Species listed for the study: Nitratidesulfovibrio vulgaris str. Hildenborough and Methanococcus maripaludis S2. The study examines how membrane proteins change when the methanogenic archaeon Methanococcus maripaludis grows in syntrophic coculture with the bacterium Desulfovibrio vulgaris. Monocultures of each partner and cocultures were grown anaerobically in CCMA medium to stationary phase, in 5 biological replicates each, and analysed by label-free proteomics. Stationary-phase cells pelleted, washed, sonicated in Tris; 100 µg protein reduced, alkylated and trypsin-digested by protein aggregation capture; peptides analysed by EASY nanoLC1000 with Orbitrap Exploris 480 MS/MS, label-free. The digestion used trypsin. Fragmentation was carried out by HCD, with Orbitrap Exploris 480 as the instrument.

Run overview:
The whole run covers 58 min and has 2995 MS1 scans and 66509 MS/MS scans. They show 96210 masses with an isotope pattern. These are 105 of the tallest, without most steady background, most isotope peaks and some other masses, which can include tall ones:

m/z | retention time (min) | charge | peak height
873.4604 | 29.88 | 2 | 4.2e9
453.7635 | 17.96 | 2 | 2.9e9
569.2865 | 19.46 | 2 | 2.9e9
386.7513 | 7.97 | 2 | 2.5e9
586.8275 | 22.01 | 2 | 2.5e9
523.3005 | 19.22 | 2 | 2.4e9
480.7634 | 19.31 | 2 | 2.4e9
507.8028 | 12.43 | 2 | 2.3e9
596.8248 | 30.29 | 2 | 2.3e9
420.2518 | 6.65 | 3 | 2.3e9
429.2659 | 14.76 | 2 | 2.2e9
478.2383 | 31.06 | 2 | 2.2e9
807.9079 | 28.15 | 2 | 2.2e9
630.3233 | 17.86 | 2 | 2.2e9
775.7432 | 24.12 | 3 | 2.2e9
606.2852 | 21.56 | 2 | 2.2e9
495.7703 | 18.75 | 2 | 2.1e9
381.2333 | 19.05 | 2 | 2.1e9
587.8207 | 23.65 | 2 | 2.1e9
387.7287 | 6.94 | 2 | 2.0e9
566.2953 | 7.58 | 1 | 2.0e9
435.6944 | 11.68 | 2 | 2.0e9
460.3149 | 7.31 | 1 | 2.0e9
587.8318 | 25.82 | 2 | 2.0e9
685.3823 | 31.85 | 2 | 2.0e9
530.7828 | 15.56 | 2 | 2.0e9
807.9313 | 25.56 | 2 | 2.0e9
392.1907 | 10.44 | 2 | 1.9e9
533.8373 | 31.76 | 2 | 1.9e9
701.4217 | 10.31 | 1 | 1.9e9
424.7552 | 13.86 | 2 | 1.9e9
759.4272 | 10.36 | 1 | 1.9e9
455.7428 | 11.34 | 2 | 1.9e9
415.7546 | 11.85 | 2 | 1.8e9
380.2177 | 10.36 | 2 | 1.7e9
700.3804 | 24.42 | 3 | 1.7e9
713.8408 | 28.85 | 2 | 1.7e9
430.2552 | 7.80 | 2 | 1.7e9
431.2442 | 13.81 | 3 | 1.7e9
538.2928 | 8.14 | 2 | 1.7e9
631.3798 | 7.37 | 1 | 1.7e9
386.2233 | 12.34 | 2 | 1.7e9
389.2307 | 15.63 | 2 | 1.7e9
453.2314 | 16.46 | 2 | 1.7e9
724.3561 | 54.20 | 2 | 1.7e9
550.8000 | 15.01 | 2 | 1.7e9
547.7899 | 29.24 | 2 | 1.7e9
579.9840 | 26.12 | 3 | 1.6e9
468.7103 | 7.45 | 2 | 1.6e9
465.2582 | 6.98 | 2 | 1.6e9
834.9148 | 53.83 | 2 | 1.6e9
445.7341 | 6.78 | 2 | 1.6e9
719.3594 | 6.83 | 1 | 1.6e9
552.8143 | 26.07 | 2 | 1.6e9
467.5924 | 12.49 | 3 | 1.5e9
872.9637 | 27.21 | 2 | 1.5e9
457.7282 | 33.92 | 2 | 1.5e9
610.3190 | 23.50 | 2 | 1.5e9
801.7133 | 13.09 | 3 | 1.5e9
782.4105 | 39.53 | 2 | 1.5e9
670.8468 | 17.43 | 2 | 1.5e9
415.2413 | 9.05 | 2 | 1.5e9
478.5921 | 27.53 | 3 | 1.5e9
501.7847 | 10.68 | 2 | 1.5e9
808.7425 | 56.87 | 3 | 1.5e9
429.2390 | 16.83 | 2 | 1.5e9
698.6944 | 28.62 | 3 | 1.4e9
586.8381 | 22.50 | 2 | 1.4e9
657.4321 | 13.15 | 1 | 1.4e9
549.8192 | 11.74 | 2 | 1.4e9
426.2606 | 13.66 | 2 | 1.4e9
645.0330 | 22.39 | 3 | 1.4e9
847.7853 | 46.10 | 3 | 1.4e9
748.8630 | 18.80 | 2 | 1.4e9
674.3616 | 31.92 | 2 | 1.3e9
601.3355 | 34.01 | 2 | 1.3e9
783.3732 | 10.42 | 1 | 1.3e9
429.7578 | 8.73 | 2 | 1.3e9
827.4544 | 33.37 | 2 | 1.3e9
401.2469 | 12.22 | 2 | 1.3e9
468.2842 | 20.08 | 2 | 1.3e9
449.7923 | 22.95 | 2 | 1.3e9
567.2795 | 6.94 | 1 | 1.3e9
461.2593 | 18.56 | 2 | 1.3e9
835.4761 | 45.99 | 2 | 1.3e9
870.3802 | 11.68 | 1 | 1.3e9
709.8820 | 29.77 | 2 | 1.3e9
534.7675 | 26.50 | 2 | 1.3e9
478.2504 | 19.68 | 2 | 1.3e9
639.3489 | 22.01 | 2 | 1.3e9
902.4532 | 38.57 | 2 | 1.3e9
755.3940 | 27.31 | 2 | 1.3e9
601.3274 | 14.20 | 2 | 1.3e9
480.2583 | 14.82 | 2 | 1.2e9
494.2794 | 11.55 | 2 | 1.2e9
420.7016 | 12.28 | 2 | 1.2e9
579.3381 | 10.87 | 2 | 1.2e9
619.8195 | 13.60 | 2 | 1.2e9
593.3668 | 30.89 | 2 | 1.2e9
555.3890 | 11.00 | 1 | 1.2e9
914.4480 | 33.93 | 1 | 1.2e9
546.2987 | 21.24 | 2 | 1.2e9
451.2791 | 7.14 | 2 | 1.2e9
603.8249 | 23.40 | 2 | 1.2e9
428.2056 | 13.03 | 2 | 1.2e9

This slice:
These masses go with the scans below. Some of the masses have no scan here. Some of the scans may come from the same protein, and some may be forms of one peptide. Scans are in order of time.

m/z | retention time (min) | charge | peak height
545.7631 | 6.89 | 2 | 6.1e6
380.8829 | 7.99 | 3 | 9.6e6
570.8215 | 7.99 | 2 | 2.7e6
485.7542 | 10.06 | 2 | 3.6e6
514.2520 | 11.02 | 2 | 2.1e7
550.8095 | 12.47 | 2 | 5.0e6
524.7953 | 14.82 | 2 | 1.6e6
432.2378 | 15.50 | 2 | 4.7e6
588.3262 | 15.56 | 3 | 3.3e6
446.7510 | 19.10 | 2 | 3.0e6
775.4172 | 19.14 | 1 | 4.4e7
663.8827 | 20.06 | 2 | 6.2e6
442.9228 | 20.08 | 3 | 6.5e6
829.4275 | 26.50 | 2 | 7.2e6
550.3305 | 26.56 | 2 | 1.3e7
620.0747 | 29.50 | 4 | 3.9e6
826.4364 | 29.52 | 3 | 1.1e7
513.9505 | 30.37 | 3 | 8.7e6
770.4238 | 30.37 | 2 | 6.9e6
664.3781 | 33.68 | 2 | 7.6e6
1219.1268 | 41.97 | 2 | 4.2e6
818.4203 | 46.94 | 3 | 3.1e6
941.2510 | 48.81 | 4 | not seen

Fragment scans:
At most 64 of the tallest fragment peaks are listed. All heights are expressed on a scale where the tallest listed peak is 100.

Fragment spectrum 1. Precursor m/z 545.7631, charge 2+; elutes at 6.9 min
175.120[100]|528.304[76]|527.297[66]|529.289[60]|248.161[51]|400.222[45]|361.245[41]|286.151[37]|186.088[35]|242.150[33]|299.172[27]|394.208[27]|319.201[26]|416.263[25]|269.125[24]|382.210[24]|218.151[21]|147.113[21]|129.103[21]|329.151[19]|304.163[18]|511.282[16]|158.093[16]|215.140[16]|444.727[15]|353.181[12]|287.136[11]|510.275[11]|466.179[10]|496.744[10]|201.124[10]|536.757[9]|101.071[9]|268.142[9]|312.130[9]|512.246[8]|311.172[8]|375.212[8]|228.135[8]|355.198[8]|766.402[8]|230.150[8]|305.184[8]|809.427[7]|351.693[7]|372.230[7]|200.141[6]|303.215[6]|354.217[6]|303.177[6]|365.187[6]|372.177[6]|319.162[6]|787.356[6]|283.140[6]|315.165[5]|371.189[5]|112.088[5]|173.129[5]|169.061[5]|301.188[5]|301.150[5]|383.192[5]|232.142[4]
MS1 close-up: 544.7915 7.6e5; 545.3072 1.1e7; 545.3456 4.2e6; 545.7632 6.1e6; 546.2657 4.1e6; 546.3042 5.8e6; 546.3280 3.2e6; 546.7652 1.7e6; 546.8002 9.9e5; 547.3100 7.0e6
Ions assigned: no assignments
Potential peptides: unidentified

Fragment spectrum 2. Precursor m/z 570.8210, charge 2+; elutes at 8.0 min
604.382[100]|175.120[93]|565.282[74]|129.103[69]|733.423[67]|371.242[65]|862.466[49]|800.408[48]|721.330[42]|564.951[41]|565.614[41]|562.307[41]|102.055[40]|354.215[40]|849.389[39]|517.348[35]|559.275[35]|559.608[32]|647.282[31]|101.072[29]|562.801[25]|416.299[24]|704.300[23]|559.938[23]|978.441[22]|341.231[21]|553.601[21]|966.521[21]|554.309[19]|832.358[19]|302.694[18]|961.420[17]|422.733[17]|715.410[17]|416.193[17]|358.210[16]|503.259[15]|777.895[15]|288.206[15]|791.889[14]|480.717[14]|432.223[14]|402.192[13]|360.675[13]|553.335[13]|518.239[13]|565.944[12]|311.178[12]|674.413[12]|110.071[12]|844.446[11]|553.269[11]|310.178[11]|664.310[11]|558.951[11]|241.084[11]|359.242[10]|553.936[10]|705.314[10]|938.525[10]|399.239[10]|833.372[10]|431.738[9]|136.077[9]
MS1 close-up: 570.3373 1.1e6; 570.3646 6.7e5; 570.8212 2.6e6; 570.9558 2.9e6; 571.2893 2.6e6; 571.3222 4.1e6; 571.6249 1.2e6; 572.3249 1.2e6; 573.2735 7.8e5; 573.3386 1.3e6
Ions assigned:
175.120,y1 +R
800.408,y6
341.231,b3 +IAR
674.413,b6 +PVH
966.521,b8 +YE
938.525,a8
562.307,precursor-NH3++
102.055,immonium E
110.071,immonium H
136.077,immonium Y
Potential peptides:
* IARPVHYER [good, 90%]
From: UDP-3-O-acyl-N-acetylglucosamine deacetylase (lpxC, Q727D8, Nitratidesulfovibrio vulgaris)

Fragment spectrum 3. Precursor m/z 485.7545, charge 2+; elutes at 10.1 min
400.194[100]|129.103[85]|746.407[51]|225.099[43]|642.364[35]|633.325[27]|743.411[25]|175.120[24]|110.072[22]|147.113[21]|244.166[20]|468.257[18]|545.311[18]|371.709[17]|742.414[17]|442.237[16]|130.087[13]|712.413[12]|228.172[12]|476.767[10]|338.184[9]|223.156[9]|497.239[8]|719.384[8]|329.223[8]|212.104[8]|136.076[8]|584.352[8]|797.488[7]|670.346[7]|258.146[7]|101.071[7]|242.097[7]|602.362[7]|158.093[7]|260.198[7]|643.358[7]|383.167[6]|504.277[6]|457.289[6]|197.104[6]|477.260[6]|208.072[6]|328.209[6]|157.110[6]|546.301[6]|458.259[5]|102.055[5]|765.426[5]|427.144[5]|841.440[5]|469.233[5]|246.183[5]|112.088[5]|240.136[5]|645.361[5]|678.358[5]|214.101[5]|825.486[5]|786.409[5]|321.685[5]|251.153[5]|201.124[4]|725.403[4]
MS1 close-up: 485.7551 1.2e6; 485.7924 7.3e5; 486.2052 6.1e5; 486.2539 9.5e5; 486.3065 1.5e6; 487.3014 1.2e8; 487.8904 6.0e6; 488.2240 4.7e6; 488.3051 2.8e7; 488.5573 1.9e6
Ions assigned:
175.120,y1 +R
504.277,y4 +ELS
633.325,y5 +E
746.407,y6 +I
442.237,y7++ +H
225.099,b2 +SH
338.184,b3 +I
157.110,y1-H2O
158.093,y1-NH3
197.104,a2
102.055,immonium E
110.072,immonium H
112.088,immonium R-NH3
Potential peptides:
* SHIEELSR [firm, 99%]
From: Transporter, CorA family (DVU_2435, Q729B6, Nitratidesulfovibrio vulgaris)

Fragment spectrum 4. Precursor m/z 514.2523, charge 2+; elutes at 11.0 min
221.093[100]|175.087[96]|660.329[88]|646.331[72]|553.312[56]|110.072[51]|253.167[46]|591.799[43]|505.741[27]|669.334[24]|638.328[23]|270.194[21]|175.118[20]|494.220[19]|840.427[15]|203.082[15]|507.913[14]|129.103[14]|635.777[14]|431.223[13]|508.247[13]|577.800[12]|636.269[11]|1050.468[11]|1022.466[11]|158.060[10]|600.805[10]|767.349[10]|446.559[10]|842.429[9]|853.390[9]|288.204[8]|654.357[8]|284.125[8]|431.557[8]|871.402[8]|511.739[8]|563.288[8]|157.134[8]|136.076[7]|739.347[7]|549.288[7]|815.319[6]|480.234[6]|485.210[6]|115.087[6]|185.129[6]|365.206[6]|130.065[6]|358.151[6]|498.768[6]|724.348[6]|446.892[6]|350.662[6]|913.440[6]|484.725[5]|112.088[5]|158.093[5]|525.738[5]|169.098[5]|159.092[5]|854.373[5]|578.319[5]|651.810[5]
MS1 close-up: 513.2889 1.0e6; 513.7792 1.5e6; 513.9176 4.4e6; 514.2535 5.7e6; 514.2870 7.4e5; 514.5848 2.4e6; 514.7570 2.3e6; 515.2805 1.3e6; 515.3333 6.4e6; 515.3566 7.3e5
Ions assigned:
175.118,y1 +R
871.402,y6
724.348,b5
853.390,b6 +E
158.093,y1-NH3
854.373,y6-NH3
505.741,precursor-NH3++
112.088,immonium R-NH3
136.076,immonium Y
Potential peptides:
* RQEFYER [good, 90%]
From: Conserved domain protein (DVU_0560, Q72EL8, Nitratidesulfovibrio vulgaris)

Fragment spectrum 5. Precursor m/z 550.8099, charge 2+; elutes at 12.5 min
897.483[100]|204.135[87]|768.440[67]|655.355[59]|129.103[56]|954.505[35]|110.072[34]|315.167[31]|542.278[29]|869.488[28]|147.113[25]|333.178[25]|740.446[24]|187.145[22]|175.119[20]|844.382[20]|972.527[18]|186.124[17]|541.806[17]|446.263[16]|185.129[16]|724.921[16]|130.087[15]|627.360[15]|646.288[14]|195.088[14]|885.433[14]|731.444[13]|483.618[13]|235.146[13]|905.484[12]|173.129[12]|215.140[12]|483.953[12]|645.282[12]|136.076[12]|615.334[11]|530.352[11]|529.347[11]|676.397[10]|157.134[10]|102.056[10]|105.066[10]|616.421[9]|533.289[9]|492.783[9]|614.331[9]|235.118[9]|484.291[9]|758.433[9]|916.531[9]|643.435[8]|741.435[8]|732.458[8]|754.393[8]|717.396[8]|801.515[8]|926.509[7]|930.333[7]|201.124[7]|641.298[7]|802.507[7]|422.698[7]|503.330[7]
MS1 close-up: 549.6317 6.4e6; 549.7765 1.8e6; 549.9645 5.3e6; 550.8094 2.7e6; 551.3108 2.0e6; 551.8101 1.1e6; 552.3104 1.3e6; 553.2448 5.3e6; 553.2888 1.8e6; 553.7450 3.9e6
Ions assigned:
147.113,y1 +K
204.135,y2 +G
333.178,y3 +E
446.263,y4 +L
655.355,b6
768.440,b7 +L
897.483,b8 +E
954.505,b9 +G
129.103,y1-H2O
130.087,y1-NH3
186.124,y2-H2O
315.167,y3-H2O
627.360,a6
740.446,a7
869.488,a8
926.509,a9
541.806,precursor-H2O++
157.134,internal AL-CO
185.129,internal AL
102.056,immonium E
Potential peptides:
* GREQALLEGK [firm, 99%]
From: BREX system P-loop protein BrxC (DVU_2025, Q72AH0, Nitratidesulfovibrio vulgaris)

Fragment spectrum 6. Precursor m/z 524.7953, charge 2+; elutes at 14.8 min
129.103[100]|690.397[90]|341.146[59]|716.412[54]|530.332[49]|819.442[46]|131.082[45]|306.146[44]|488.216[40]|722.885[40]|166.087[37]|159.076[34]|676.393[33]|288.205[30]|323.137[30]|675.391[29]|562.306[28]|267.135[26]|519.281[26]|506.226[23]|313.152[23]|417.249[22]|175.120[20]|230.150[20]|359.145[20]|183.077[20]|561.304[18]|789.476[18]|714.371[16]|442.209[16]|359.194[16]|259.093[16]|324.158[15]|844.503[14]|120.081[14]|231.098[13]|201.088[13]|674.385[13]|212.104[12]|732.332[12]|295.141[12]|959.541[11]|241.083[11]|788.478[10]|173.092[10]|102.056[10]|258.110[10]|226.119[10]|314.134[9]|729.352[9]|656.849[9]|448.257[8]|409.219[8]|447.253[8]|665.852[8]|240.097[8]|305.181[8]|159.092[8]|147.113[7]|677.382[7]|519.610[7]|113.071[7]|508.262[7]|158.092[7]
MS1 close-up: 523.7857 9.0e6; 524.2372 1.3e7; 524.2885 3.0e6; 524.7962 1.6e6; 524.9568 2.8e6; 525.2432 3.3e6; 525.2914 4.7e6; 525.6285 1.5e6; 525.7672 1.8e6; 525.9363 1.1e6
Ions assigned:
175.120,y1 +R
690.397,y6
819.442,y7 +E
230.150,b2 +TK
359.194,b3 +E
158.092,y1-NH3
102.056,immonium E
120.081,immonium F
Potential peptides:
* TKEPLTGFR [good, 90%]
From: Cytochrome c assembly protein, putative (DVU_1462, Q72C22, Nitratidesulfovibrio vulgaris)
Likely also present: KNENKDKWIELR [z=3] - y2 288.205, y3 417.249, y4 530.332, y5 716.412, b6 729.352, y6 844.503, y7 959.541

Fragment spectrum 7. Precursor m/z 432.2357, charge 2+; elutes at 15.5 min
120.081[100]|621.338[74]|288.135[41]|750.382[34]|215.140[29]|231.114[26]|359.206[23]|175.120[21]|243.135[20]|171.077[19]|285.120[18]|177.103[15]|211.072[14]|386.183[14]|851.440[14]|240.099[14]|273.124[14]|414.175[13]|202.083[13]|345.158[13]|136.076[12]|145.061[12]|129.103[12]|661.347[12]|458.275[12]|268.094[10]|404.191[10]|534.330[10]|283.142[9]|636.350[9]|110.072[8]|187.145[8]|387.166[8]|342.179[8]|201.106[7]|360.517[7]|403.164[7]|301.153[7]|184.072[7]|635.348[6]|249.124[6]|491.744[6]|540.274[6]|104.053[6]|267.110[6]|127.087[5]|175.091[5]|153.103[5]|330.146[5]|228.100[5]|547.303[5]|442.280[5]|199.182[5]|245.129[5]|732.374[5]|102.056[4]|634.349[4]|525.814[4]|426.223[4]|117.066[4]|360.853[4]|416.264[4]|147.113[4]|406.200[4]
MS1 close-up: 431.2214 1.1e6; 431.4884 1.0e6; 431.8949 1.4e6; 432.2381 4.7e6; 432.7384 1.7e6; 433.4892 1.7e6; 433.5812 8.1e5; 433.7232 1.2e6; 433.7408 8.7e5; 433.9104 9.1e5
Ions assigned:
175.120,y1 +R
359.206,y3 +PS
458.275,y4 +V
621.338,y5 +Y
750.382,y6 +E
243.135,b2 +IE
406.200,b3 +Y
245.129,y2-NH3
342.179,y3-NH3
732.374,y6-H2O
215.140,a2
102.056,immonium E
136.076,immonium Y
Potential peptides:
* IEYVPSR [firm, 99%]
From: BREX system P-loop protein BrxC (DVU_2025, Q72AH0, Nitratidesulfovibrio vulgaris)

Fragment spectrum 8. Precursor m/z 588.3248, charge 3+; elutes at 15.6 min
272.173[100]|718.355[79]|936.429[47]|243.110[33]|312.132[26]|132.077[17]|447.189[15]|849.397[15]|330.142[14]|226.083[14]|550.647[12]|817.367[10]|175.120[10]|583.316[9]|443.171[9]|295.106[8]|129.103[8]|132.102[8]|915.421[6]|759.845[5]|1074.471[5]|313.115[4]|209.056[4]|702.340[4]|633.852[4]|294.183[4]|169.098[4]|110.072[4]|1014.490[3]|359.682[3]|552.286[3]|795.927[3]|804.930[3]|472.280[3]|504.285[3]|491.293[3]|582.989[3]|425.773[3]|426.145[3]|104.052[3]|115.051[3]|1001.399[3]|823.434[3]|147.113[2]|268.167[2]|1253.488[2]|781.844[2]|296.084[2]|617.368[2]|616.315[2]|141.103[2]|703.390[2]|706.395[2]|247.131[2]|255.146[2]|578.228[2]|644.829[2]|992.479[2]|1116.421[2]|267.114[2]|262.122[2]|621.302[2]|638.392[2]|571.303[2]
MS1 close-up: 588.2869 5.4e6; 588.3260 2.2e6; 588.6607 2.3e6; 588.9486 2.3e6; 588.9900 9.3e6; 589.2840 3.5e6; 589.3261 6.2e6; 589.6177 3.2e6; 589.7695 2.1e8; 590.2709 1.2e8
Ions assigned:
175.120,y1 +R
491.293,y4 +TSK
823.434,y15-H2O++
169.098,b2-H2O
638.392,b6-H2O
Potential peptides:
* VSKIEVIDSDSVTSKR [tentative, 60%]
* something unlisted [tentative, 40%]
From: ATP/GTP-binding site motif A (P-loop) (MMP0632, Q6LZJ5, Methanococcus maripaludis), if the peptide is right

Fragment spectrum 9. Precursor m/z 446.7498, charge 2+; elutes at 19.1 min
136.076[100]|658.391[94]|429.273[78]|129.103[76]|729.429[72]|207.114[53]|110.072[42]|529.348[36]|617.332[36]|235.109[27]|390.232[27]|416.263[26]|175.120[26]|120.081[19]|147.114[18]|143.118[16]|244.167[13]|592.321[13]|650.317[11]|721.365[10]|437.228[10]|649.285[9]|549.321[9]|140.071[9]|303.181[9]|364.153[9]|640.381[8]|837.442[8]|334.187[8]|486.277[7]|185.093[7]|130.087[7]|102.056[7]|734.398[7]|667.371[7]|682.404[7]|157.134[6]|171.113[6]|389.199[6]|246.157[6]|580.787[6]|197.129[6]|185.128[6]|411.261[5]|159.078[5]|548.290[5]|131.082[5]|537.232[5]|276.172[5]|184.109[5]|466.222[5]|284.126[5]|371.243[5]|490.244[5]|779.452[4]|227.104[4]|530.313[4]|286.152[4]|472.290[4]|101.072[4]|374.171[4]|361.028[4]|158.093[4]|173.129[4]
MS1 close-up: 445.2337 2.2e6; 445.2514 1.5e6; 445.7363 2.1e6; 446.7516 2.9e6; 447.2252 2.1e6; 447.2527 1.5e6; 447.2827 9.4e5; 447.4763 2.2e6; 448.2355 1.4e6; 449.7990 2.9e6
Ions assigned:
175.120,y1 +R
303.181,y2 +Q
416.263,y3 +L
529.348,y4 +L
658.391,y5 +E
729.429,y6 +A
235.109,b2 +YA
364.153,b3 +E
158.093,y1-NH3
286.152,y2-NH3
640.381,y5-H2O
207.114,a2
101.072,immonium Q
102.056,immonium E
136.076,immonium Y
Potential peptides:
* YAELLQR [firm, 99%]
From: BREX system P-loop protein BrxC (DVU_2025, Q72AH0, Nitratidesulfovibrio vulgaris)

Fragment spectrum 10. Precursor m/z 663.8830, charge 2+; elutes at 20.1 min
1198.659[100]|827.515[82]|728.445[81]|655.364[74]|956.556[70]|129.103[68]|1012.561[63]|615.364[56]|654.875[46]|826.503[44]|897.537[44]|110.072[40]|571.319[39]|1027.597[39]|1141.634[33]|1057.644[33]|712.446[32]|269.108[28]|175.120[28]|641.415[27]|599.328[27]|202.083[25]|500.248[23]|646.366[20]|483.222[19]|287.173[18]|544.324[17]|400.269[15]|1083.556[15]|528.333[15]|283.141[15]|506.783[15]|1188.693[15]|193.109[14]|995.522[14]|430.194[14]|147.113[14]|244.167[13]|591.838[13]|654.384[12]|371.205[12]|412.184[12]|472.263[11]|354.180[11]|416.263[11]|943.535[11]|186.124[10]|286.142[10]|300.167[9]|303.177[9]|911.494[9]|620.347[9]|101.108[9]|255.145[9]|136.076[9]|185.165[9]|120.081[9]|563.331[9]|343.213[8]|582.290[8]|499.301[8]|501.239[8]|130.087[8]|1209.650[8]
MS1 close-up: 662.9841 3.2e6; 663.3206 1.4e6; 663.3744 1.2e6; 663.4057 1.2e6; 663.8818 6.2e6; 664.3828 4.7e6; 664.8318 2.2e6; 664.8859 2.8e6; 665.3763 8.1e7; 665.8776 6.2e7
Ions assigned:
175.120,y1 +R
303.177,y3 +GA
416.263,y4 +L
544.324,y5 +Q
615.364,y6 +A
728.445,y7 +L
827.515,y8 +V
956.556,y9 +E
1027.597,y10 +A
1141.634,y11 +N
571.319,y11++
1198.659,y12 +G
186.124,b2 +KG
300.167,b3 +N
371.205,b4 +A
500.248,b5 +E
911.494,b9
283.141,b3-NH3
354.180,b4-NH3
483.222,b5-NH3
582.290,b6-NH3
101.108,a1
343.213,a4
654.875,precursor-H2O++
655.364,precursor-NH3++
Potential peptides:
* KGNAEVLAQLGAR [firm, 99%]
From: Riboflavin biosynthesis protein (ribF, Q72EW8, Nitratidesulfovibrio vulgaris)

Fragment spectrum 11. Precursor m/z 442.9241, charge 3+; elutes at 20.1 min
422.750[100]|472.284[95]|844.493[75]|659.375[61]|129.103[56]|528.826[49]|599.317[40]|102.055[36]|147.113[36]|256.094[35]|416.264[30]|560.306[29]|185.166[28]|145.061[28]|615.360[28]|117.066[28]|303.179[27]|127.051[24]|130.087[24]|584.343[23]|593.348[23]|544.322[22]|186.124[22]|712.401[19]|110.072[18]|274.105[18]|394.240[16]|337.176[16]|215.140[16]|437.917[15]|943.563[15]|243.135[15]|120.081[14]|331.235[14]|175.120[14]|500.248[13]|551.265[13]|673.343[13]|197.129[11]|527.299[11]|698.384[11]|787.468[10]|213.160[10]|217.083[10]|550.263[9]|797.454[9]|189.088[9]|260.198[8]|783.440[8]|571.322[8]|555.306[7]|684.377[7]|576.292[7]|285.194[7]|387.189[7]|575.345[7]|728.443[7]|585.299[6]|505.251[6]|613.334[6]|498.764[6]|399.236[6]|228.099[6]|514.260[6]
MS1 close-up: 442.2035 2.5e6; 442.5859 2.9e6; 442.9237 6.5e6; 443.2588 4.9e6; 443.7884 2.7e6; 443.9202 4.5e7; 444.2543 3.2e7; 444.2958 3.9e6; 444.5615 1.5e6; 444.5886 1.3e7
Same neutral mass as scan 10, in a different charge state and at about the same time. The peaks in common include that scan's b5, y1, y3, y4, y5, y6, y7 and y11++.
Ions assigned:
175.120,y1 +R
303.179,y3 +GA
416.264,y4 +L
544.322,y5 +Q
615.360,y6 +A
728.443,y7 +L
571.322,y11++
186.124,b2 +KG
500.248,b5 +NAE
599.317,b6 +V
712.401,b7 +L
783.440,b8 +A
399.236,y4-NH3
527.299,y5-NH3
102.055,immonium E
Potential peptides:
* KGNAEVLAQLGAR [firm, 99%]
From: Riboflavin biosynthesis protein (ribF, Q72EW8, Nitratidesulfovibrio vulgaris)
Likely also present: GSELVGKVNDALK [z=3] - b2 145.061, y1 147.113, y2 260.198, b3 274.105, y3 331.235, b4 387.189, y5 560.306, y6 659.375, y7 787.468, y8 844.493, y9 943.563

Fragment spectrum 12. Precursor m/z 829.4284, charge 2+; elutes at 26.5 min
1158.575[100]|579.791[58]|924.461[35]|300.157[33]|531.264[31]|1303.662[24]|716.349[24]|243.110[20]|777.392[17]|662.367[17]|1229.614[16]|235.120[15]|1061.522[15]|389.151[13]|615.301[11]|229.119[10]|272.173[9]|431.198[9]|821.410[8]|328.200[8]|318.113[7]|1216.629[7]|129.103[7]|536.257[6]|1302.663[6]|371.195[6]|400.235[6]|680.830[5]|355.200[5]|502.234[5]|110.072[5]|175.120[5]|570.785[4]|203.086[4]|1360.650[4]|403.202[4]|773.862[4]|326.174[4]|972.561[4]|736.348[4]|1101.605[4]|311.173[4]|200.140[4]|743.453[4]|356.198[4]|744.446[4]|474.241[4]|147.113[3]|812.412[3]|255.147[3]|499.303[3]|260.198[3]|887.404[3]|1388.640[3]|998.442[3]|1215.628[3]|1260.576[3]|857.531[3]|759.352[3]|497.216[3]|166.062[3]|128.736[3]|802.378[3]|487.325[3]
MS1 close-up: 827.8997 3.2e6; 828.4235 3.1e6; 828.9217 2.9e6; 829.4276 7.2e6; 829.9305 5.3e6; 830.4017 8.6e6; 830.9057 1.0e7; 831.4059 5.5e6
Ions assigned:
147.113,y1 +K
260.198,y2 +L
487.325,y4 +NI
743.453,y6 +QQ
1215.628,y10
1302.663,y11 +S
243.110,b3 +AGN
356.198,b4 +I
129.103,y1-H2O
328.200,a4
Potential peptides:
* AGNISDEDIQQNILK [good, 90%]
From: ATP/GTP-binding site motif A (P-loop) (MMP0632, Q6LZJ5, Methanococcus maripaludis)

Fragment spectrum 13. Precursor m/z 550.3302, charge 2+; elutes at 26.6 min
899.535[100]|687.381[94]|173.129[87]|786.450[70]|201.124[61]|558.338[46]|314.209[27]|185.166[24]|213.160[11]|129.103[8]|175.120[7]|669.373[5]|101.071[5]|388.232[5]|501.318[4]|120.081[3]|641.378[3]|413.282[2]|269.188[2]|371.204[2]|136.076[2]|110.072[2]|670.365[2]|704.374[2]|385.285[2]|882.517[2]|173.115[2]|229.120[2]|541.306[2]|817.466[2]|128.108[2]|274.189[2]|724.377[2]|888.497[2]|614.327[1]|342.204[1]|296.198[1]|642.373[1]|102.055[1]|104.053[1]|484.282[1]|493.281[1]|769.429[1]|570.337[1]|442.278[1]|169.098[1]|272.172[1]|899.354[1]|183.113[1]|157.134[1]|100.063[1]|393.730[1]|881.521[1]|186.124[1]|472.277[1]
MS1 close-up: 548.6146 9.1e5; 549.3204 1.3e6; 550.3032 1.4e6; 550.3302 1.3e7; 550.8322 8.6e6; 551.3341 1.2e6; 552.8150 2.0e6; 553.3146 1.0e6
Ions assigned:
175.120,y1 +R
274.189,y2 +V
388.232,y3 +N
501.318,y4 +L
558.338,y5 +G
687.381,y6 +E
786.450,y7 +V
393.730,y7++
899.535,y8 +L
201.124,b2 +TV
314.209,b3 +L
413.282,b4 +V
371.204,y3-NH3
541.306,y5-NH3
669.373,y6-H2O
769.429,y7-NH3
881.521,y8-H2O
882.517,y8-NH3
183.113,b2-H2O
296.198,b3-H2O
173.129,a2
385.285,a4
185.166,internal VL-CO
213.160,internal VL
229.120,internal VE
342.204,internal LVE
102.055,immonium E
Potential peptides:
* TVLVEGLNVR [firm, 99%]
From: Riboflavin biosynthesis protein (ribF, Q72EW8, Nitratidesulfovibrio vulgaris)

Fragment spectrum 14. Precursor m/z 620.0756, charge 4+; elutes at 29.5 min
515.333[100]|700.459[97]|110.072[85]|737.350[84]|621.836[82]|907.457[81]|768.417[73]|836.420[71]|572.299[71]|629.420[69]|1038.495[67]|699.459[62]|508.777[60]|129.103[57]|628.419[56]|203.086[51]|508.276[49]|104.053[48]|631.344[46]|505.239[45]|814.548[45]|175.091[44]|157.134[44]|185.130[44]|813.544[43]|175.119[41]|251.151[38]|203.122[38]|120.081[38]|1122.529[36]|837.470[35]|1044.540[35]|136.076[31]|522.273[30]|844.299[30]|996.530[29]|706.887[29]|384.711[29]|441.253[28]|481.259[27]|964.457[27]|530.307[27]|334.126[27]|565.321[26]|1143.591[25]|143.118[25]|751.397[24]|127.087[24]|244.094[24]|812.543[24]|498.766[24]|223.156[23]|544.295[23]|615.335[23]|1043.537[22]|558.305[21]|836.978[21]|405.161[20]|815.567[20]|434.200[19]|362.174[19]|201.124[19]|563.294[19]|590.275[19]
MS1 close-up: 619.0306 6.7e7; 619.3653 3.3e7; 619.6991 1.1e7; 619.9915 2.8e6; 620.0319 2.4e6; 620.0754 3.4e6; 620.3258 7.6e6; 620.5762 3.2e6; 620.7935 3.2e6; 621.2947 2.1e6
Ions assigned:
175.119,y1 +R
530.307,y5
768.417,y7 +HT
384.711,y7++
441.253,y8++ +I
996.530,y9 +D
498.766,y9++
1143.591,y10 +F
572.299,y10++
621.836,y11++ +V
706.887,y13++ +GI
481.259,b4
964.457,b9
1122.529,b11 +TG
563.294,y10-H2O++
203.122,a2
362.174,internal VFD
104.053,immonium M
110.072,immonium H
120.081,immonium F
Potential peptides:
* MVLHPAAEDTGIVFDIHTAQGVR [firm, 99%]
From: UDP-3-O-acyl-N-acetylglucosamine deacetylase (lpxC, Q727D8, Nitratidesulfovibrio vulgaris)
Likely also present: AMMAVFDDVNK [z=2] - b2 203.086, b3 334.126, b4 405.161, y6 737.350, y7 836.420, y8 907.457, y9 1038.495

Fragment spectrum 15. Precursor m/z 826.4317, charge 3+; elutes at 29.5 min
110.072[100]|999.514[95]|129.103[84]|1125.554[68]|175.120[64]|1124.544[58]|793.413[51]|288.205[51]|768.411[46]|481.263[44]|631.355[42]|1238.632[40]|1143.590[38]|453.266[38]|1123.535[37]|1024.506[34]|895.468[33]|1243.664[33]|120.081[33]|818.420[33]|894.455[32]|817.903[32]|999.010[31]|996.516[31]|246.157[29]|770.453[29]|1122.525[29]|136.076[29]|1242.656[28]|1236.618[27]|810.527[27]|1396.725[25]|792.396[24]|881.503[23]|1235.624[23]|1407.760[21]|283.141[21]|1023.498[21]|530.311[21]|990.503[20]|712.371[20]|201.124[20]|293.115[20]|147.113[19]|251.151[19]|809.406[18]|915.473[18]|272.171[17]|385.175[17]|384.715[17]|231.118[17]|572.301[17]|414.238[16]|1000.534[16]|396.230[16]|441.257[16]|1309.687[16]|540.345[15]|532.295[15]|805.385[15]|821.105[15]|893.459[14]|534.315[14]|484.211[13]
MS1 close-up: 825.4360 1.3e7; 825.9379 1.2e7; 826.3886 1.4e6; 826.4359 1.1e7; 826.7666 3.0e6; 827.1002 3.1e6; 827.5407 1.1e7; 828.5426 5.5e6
Same neutral mass as scan 14, at another charge and at about the same time. Shared peaks include that scan's y1, y5, y7, y7++, y8++, y9, y10 and y10++.
Ions assigned:
175.120,y1 +R
530.311,y5
631.355,y6 +T
768.411,y7 +H
384.715,y7++
881.503,y8 +I
441.257,y8++
996.516,y9 +D
1143.590,y10 +F
572.301,y10++
1242.656,y11 +V
999.010,y19++
231.118,b2 +MV
481.263,b4 +LH
1122.525,b11
1235.624,b12 +I
990.503,y19-NH3++
453.266,a4
110.072,immonium H
120.081,immonium F
1123.535,b11 M+1
1236.618,b12 M+1
1243.664,y11 M+1
Potential peptides:
* MVLHPAAEDTGIVFDIHTAQGVR [firm, 99%]
From: UDP-3-O-acyl-N-acetylglucosamine deacetylase (lpxC, Q727D8, Nitratidesulfovibrio vulgaris)

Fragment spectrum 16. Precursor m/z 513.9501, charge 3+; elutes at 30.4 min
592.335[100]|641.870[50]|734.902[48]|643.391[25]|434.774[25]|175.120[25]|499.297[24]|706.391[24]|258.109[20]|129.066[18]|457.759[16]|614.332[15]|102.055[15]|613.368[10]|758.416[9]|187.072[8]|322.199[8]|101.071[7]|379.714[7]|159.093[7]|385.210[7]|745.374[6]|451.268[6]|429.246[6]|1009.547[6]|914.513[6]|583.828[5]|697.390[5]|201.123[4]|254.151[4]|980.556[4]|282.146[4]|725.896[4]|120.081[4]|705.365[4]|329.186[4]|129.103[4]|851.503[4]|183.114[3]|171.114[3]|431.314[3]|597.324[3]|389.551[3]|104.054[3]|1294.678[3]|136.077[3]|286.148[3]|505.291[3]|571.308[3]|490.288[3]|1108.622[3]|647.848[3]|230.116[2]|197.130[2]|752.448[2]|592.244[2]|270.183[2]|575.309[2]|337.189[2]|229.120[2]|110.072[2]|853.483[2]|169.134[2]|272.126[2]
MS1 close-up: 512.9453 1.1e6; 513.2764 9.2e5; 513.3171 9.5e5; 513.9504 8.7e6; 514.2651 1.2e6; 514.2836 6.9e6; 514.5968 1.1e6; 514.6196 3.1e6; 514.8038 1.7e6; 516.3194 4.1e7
Ions assigned:
175.120,y1 +R
613.368,y5
434.774,y7++ +VR
499.297,y8++ +E
592.335,y9++ +W
641.870,y10++ +V
706.391,y11++ +E
734.902,y12++ +G
129.066,b2 +AG
258.109,b3 +E
752.448,y6-NH3
980.556,y8-NH3
490.288,y8-H2O++
697.390,y11-H2O++
725.896,y12-H2O++
101.071,a2
230.116,a3
187.072,internal GE
201.123,internal EV-CO
229.120,internal EV
102.055,immonium E
159.093,immonium W
Potential peptides:
* AGEVWEVRPLLDR [firm, 99%]
From: Riboflavin biosynthesis protein (ribF, Q72EW8, Nitratidesulfovibrio vulgaris)

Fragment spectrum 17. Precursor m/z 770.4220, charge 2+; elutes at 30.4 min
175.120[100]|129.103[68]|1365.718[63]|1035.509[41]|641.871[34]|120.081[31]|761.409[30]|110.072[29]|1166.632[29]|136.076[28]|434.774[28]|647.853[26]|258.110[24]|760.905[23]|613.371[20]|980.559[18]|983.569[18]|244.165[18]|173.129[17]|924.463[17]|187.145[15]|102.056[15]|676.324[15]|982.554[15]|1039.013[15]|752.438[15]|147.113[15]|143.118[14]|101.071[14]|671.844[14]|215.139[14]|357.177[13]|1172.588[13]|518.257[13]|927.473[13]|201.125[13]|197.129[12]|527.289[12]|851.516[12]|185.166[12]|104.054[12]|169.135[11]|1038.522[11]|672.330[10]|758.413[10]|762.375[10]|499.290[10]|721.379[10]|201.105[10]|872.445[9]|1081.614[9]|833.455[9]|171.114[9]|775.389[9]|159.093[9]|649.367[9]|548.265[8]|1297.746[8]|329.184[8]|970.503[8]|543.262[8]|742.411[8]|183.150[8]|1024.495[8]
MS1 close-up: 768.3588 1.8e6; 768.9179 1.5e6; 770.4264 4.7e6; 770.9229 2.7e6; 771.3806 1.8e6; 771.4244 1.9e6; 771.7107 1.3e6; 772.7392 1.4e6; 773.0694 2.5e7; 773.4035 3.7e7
The same neutral mass as scan 16, in a different charge state and at about the same time. Shared peaks include that scan's b3, y1, y5, y7++, y8++ and y10++.
Ions assigned:
175.120,y1 +R
613.371,y5
434.774,y7++ +VR
499.290,y8++ +E
641.871,y10++ +VW
258.110,b3 +AGE
357.177,b4 +V
543.262,b5 +W
927.473,b8 +EVR
1365.718,b12
752.438,y6-NH3
851.516,y7-NH3
980.559,y8-NH3
1166.632,y9-NH3
101.071,a2
329.184,a4
761.409,precursor-H2O++
102.056,immonium E
159.093,immonium W
Potential peptides:
* AGEVWEVRPLLDR [firm, 99%]
From: Riboflavin biosynthesis protein (ribF, Q72EW8, Nitratidesulfovibrio vulgaris)

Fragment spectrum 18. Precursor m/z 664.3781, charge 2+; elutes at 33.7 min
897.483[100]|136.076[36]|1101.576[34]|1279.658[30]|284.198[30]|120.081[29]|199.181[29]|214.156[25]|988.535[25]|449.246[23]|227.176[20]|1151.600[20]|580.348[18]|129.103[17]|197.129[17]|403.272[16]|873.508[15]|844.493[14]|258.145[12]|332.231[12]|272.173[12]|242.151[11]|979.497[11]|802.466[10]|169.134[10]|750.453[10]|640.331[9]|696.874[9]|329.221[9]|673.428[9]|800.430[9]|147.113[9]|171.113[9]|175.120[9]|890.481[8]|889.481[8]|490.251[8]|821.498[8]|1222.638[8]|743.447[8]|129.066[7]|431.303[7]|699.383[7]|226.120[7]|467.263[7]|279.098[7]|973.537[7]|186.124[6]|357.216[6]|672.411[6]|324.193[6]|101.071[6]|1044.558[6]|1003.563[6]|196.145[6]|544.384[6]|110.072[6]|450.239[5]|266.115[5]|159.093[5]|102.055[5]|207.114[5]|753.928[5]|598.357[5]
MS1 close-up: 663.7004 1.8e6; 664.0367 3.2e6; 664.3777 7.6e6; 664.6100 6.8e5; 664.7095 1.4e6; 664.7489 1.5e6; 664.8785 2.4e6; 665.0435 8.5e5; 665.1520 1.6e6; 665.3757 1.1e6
Ions assigned:
175.120,y1 +R
272.173,y2 +P
699.383,y6
800.430,y7 +T
897.483,y8 +P
449.246,y8++
1044.558,y9 +F
1101.576,y10 +G
227.176,b2 +LL
284.198,b3 +G
199.181,a2
102.055,immonium E
120.081,immonium F
Potential peptides:
* LLGFPTANIEPR [firm, 99%]
From: Riboflavin biosynthesis protein (ribF, Q72EW8, Nitratidesulfovibrio vulgaris)

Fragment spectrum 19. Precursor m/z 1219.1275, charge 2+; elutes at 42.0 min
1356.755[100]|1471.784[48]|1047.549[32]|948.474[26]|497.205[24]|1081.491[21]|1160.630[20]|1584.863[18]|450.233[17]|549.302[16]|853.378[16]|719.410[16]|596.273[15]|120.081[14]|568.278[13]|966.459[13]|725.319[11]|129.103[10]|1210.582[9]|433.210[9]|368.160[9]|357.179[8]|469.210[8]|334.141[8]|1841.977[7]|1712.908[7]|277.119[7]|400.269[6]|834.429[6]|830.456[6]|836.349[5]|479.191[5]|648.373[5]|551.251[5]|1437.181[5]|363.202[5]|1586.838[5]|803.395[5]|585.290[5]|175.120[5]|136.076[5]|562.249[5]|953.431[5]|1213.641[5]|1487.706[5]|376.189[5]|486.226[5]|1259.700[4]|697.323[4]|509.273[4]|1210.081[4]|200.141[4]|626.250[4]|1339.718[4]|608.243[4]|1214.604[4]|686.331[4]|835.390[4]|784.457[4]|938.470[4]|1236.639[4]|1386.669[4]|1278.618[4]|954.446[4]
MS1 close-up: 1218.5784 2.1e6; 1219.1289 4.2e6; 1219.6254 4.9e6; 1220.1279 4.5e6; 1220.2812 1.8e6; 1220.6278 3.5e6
Ions assigned:
175.120,y1 +R
363.202,y3 +ST
450.233,y4 +S
549.302,y5 +V
648.373,y6 +V
719.410,y7 +A
834.429,y8 +D
948.474,y9 +N
1047.549,y10 +V
1160.630,y11 +I
1259.700,y12 +V
1356.755,y13 +P
1471.784,y14 +D
1584.863,y15 +L
1712.908,y16 +Q
1841.977,y17 +E
368.160,b3 +YGF
497.205,b4 +E
596.273,b5 +V
725.319,b6 +E
853.378,b7 +Q
966.459,b8 +L
1081.491,b9 +D
433.210,y4-NH3
1339.718,y13-NH3
479.191,b4-H2O
836.349,b7-NH3
469.210,a4
568.278,a5
697.323,a6
938.470,a8
277.119,internal FE
334.141,internal GFE
357.179,internal VEQ
376.189,internal FEV
120.081,immonium F
136.076,immonium Y
Potential peptides:
* YGFEVEQLDPVIVNDAVVSSTR [firm, 99%]
From: Riboflavin biosynthesis protein (ribF, Q72EW8, Nitratidesulfovibrio vulgaris)
Likely also present: AKTAVEAITIEDDEYDDLLESVYKDAPFDKPR [z=3] - b2 200.141, y3 400.269, b8 784.457, y7 830.456, y10 1236.639

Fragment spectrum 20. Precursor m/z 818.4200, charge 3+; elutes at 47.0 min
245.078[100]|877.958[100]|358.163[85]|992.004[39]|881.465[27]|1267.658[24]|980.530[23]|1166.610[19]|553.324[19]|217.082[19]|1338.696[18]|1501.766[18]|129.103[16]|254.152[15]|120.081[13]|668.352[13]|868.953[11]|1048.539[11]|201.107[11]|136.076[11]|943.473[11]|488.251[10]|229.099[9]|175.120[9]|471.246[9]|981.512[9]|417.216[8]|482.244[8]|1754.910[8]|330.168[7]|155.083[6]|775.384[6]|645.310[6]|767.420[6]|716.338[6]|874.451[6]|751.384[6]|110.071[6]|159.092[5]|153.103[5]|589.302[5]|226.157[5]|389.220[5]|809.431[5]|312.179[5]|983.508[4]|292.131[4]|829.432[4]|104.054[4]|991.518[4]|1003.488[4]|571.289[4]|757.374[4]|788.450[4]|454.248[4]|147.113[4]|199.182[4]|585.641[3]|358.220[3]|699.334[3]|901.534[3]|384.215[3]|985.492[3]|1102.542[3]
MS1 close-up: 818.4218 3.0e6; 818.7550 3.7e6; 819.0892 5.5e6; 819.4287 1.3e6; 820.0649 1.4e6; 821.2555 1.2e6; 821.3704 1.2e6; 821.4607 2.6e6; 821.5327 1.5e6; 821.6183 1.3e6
Ions assigned:
175.120,y1 +R
312.179,y2 +H
553.324,y5 +GAL
668.352,y6 +D
767.420,y7 +V
384.215,y7++
881.465,y8 +N
980.530,y9 +V
1166.610,y10 +W
1267.658,y11 +T
1338.696,y12 +A
1501.766,y13 +Y
751.384,y13++
829.432,y15++ +GV
1754.910,y16 +P
877.958,y16++
943.473,y17++ +M
992.004,y18++ +P
1048.539,y19++ +L
245.078,b2 +DE
358.163,b3 +L
471.246,b4 +L
699.334,b6 +PM
868.953,y16-H2O++
217.082,a2
330.168,a3
155.083,internal PG
254.152,internal PGV
417.216,internal PGVY
482.244,internal PMPGV
488.251,internal PGVYA
589.302,internal PGVYAT
645.310,internal PMPGVY
104.054,immonium M
110.071,immonium H
136.076,immonium Y
159.092,immonium W
Potential peptides:
* DELLPMPGVYATWVNVDGALHR [firm, 99%]
From: Riboflavin biosynthesis protein (ribF, Q72EW8, Nitratidesulfovibrio vulgaris)

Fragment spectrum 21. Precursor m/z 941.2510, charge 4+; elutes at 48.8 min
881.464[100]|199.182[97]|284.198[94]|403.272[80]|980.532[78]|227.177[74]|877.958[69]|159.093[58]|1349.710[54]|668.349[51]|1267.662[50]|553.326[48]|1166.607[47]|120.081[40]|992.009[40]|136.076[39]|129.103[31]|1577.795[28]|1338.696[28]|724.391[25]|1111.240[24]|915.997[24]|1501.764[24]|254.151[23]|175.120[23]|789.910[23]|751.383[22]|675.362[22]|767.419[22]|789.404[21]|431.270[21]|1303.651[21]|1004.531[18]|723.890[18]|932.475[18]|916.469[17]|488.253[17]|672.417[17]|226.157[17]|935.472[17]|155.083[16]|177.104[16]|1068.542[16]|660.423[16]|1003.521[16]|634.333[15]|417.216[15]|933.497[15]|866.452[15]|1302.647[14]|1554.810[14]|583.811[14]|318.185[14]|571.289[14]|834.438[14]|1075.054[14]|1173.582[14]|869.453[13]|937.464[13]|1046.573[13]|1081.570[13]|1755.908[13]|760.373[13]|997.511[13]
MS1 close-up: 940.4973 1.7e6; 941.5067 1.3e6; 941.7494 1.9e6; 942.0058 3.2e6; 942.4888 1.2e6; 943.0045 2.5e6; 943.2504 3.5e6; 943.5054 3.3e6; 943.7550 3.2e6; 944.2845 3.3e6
Relative to scan 20, the neutral mass is about 1308.74 Da heavier. Shared peaks include that scan's y9, y10, y11, y12, y13, y13++, y16++ and y18++.
Ions assigned:
175.120,y1 +R
553.326,y5
668.349,y6 +D
767.419,y7 +V
881.464,y8 +N
980.532,y9 +V
1166.607,y10 +W
583.811,y10++
1267.662,y11 +T
634.333,y11++
1338.696,y12 +A
1501.764,y13 +Y
751.383,y13++
877.958,y16++ +PGV
992.009,y18++ +PM
1111.240,y30+++
227.177,b2 +LL
284.198,b3 +G
431.270,b4 +F
1004.531,b18++
1081.570,b20++ +PG
869.453,y16-NH3++
199.182,a2
403.272,a4
155.083,internal PG
254.151,internal PGV
318.185,internal LGF
417.216,internal FPTA
488.253,internal PGVYA
120.081,immonium F
136.076,immonium Y
159.093,immonium W
Potential peptides:
* LLGFPTANIEPRDELLPMPGVYATWVNVDGALHR [good, 90%]
From: Riboflavin biosynthesis protein (ribF, Q72EW8, Nitratidesulfovibrio vulgaris)

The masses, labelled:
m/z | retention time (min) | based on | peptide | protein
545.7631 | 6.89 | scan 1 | not assigned | -
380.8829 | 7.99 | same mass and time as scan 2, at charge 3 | IARPVHYER | lpxC
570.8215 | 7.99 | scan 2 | IARPVHYER | lpxC
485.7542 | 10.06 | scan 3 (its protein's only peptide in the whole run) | SHIEELSR | Transporter, CorA family (Q729B6) (rests on one peptide)
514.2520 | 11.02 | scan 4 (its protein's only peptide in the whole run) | RQEFYER | Conserved domain protein (Q72EL8) (rests on one peptide)
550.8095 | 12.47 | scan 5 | GREQALLEGK | BREX system P-loop protein BrxC (Q72AH0)
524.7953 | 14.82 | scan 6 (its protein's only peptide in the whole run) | TKEPLTGFR | Cytochrome c assembly protein, putative (Q72C22) (rests on one peptide)
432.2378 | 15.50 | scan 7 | IEYVPSR | BREX system P-loop protein BrxC (Q72AH0)
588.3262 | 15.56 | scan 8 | VSKIEVIDSDSVTSKR (uncertain) | ATP/GTP-binding site motif A (P-loop) (Q6LZJ5), if the peptide is right
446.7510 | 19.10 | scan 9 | YAELLQR | BREX system P-loop protein BrxC (Q72AH0)
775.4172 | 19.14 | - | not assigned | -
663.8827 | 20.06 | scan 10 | KGNAEVLAQLGAR | ribF
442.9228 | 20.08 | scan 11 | KGNAEVLAQLGAR | ribF
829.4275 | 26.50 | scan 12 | AGNISDEDIQQNILK | ATP/GTP-binding site motif A (P-loop) (Q6LZJ5)
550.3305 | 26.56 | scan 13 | TVLVEGLNVR | ribF
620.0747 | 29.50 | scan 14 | MVLHPAAEDTGIVFDIHTAQGVR | lpxC
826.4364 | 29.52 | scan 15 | MVLHPAAEDTGIVFDIHTAQGVR | lpxC
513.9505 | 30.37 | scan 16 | AGEVWEVRPLLDR | ribF
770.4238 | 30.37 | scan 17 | AGEVWEVRPLLDR | ribF
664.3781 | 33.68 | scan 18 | LLGFPTANIEPR | ribF
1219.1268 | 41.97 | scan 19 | YGFEVEQLDPVIVNDAVVSSTR | ribF
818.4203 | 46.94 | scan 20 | DELLPMPGVYATWVNVDGALHR | ribF
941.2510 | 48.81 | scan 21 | LLGFPTANIEPRDELLPMPGVYATWVNVDGALHR | ribF

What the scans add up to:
- Scans 2, 14 and 15: 2 peptides of UDP-3-O-acyl-N-acetylglucosamine deacetylase (lpxC, Q727D8, Nitratidesulfovibrio vulgaris). These scans cover residues 25-47 and 130-138 of its 308 residues.
- Scans 5, 7 and 9: 3 peptides of BREX system P-loop protein BrxC (DVU_2025, Q72AH0, Nitratidesulfovibrio vulgaris). These scans cover residues 192-201, 685-691 and 1137-1143 of its 1183 residues.
- Scans 10, 11, 13, 16, 17, 18, 19, 20 and 21: 7 peptides of Riboflavin biosynthesis protein (ribF, Q72EW8, Nitratidesulfovibrio vulgaris). These scans cover residues 110-119, 134-168, 175-187 and 205-238 of its 314 residues.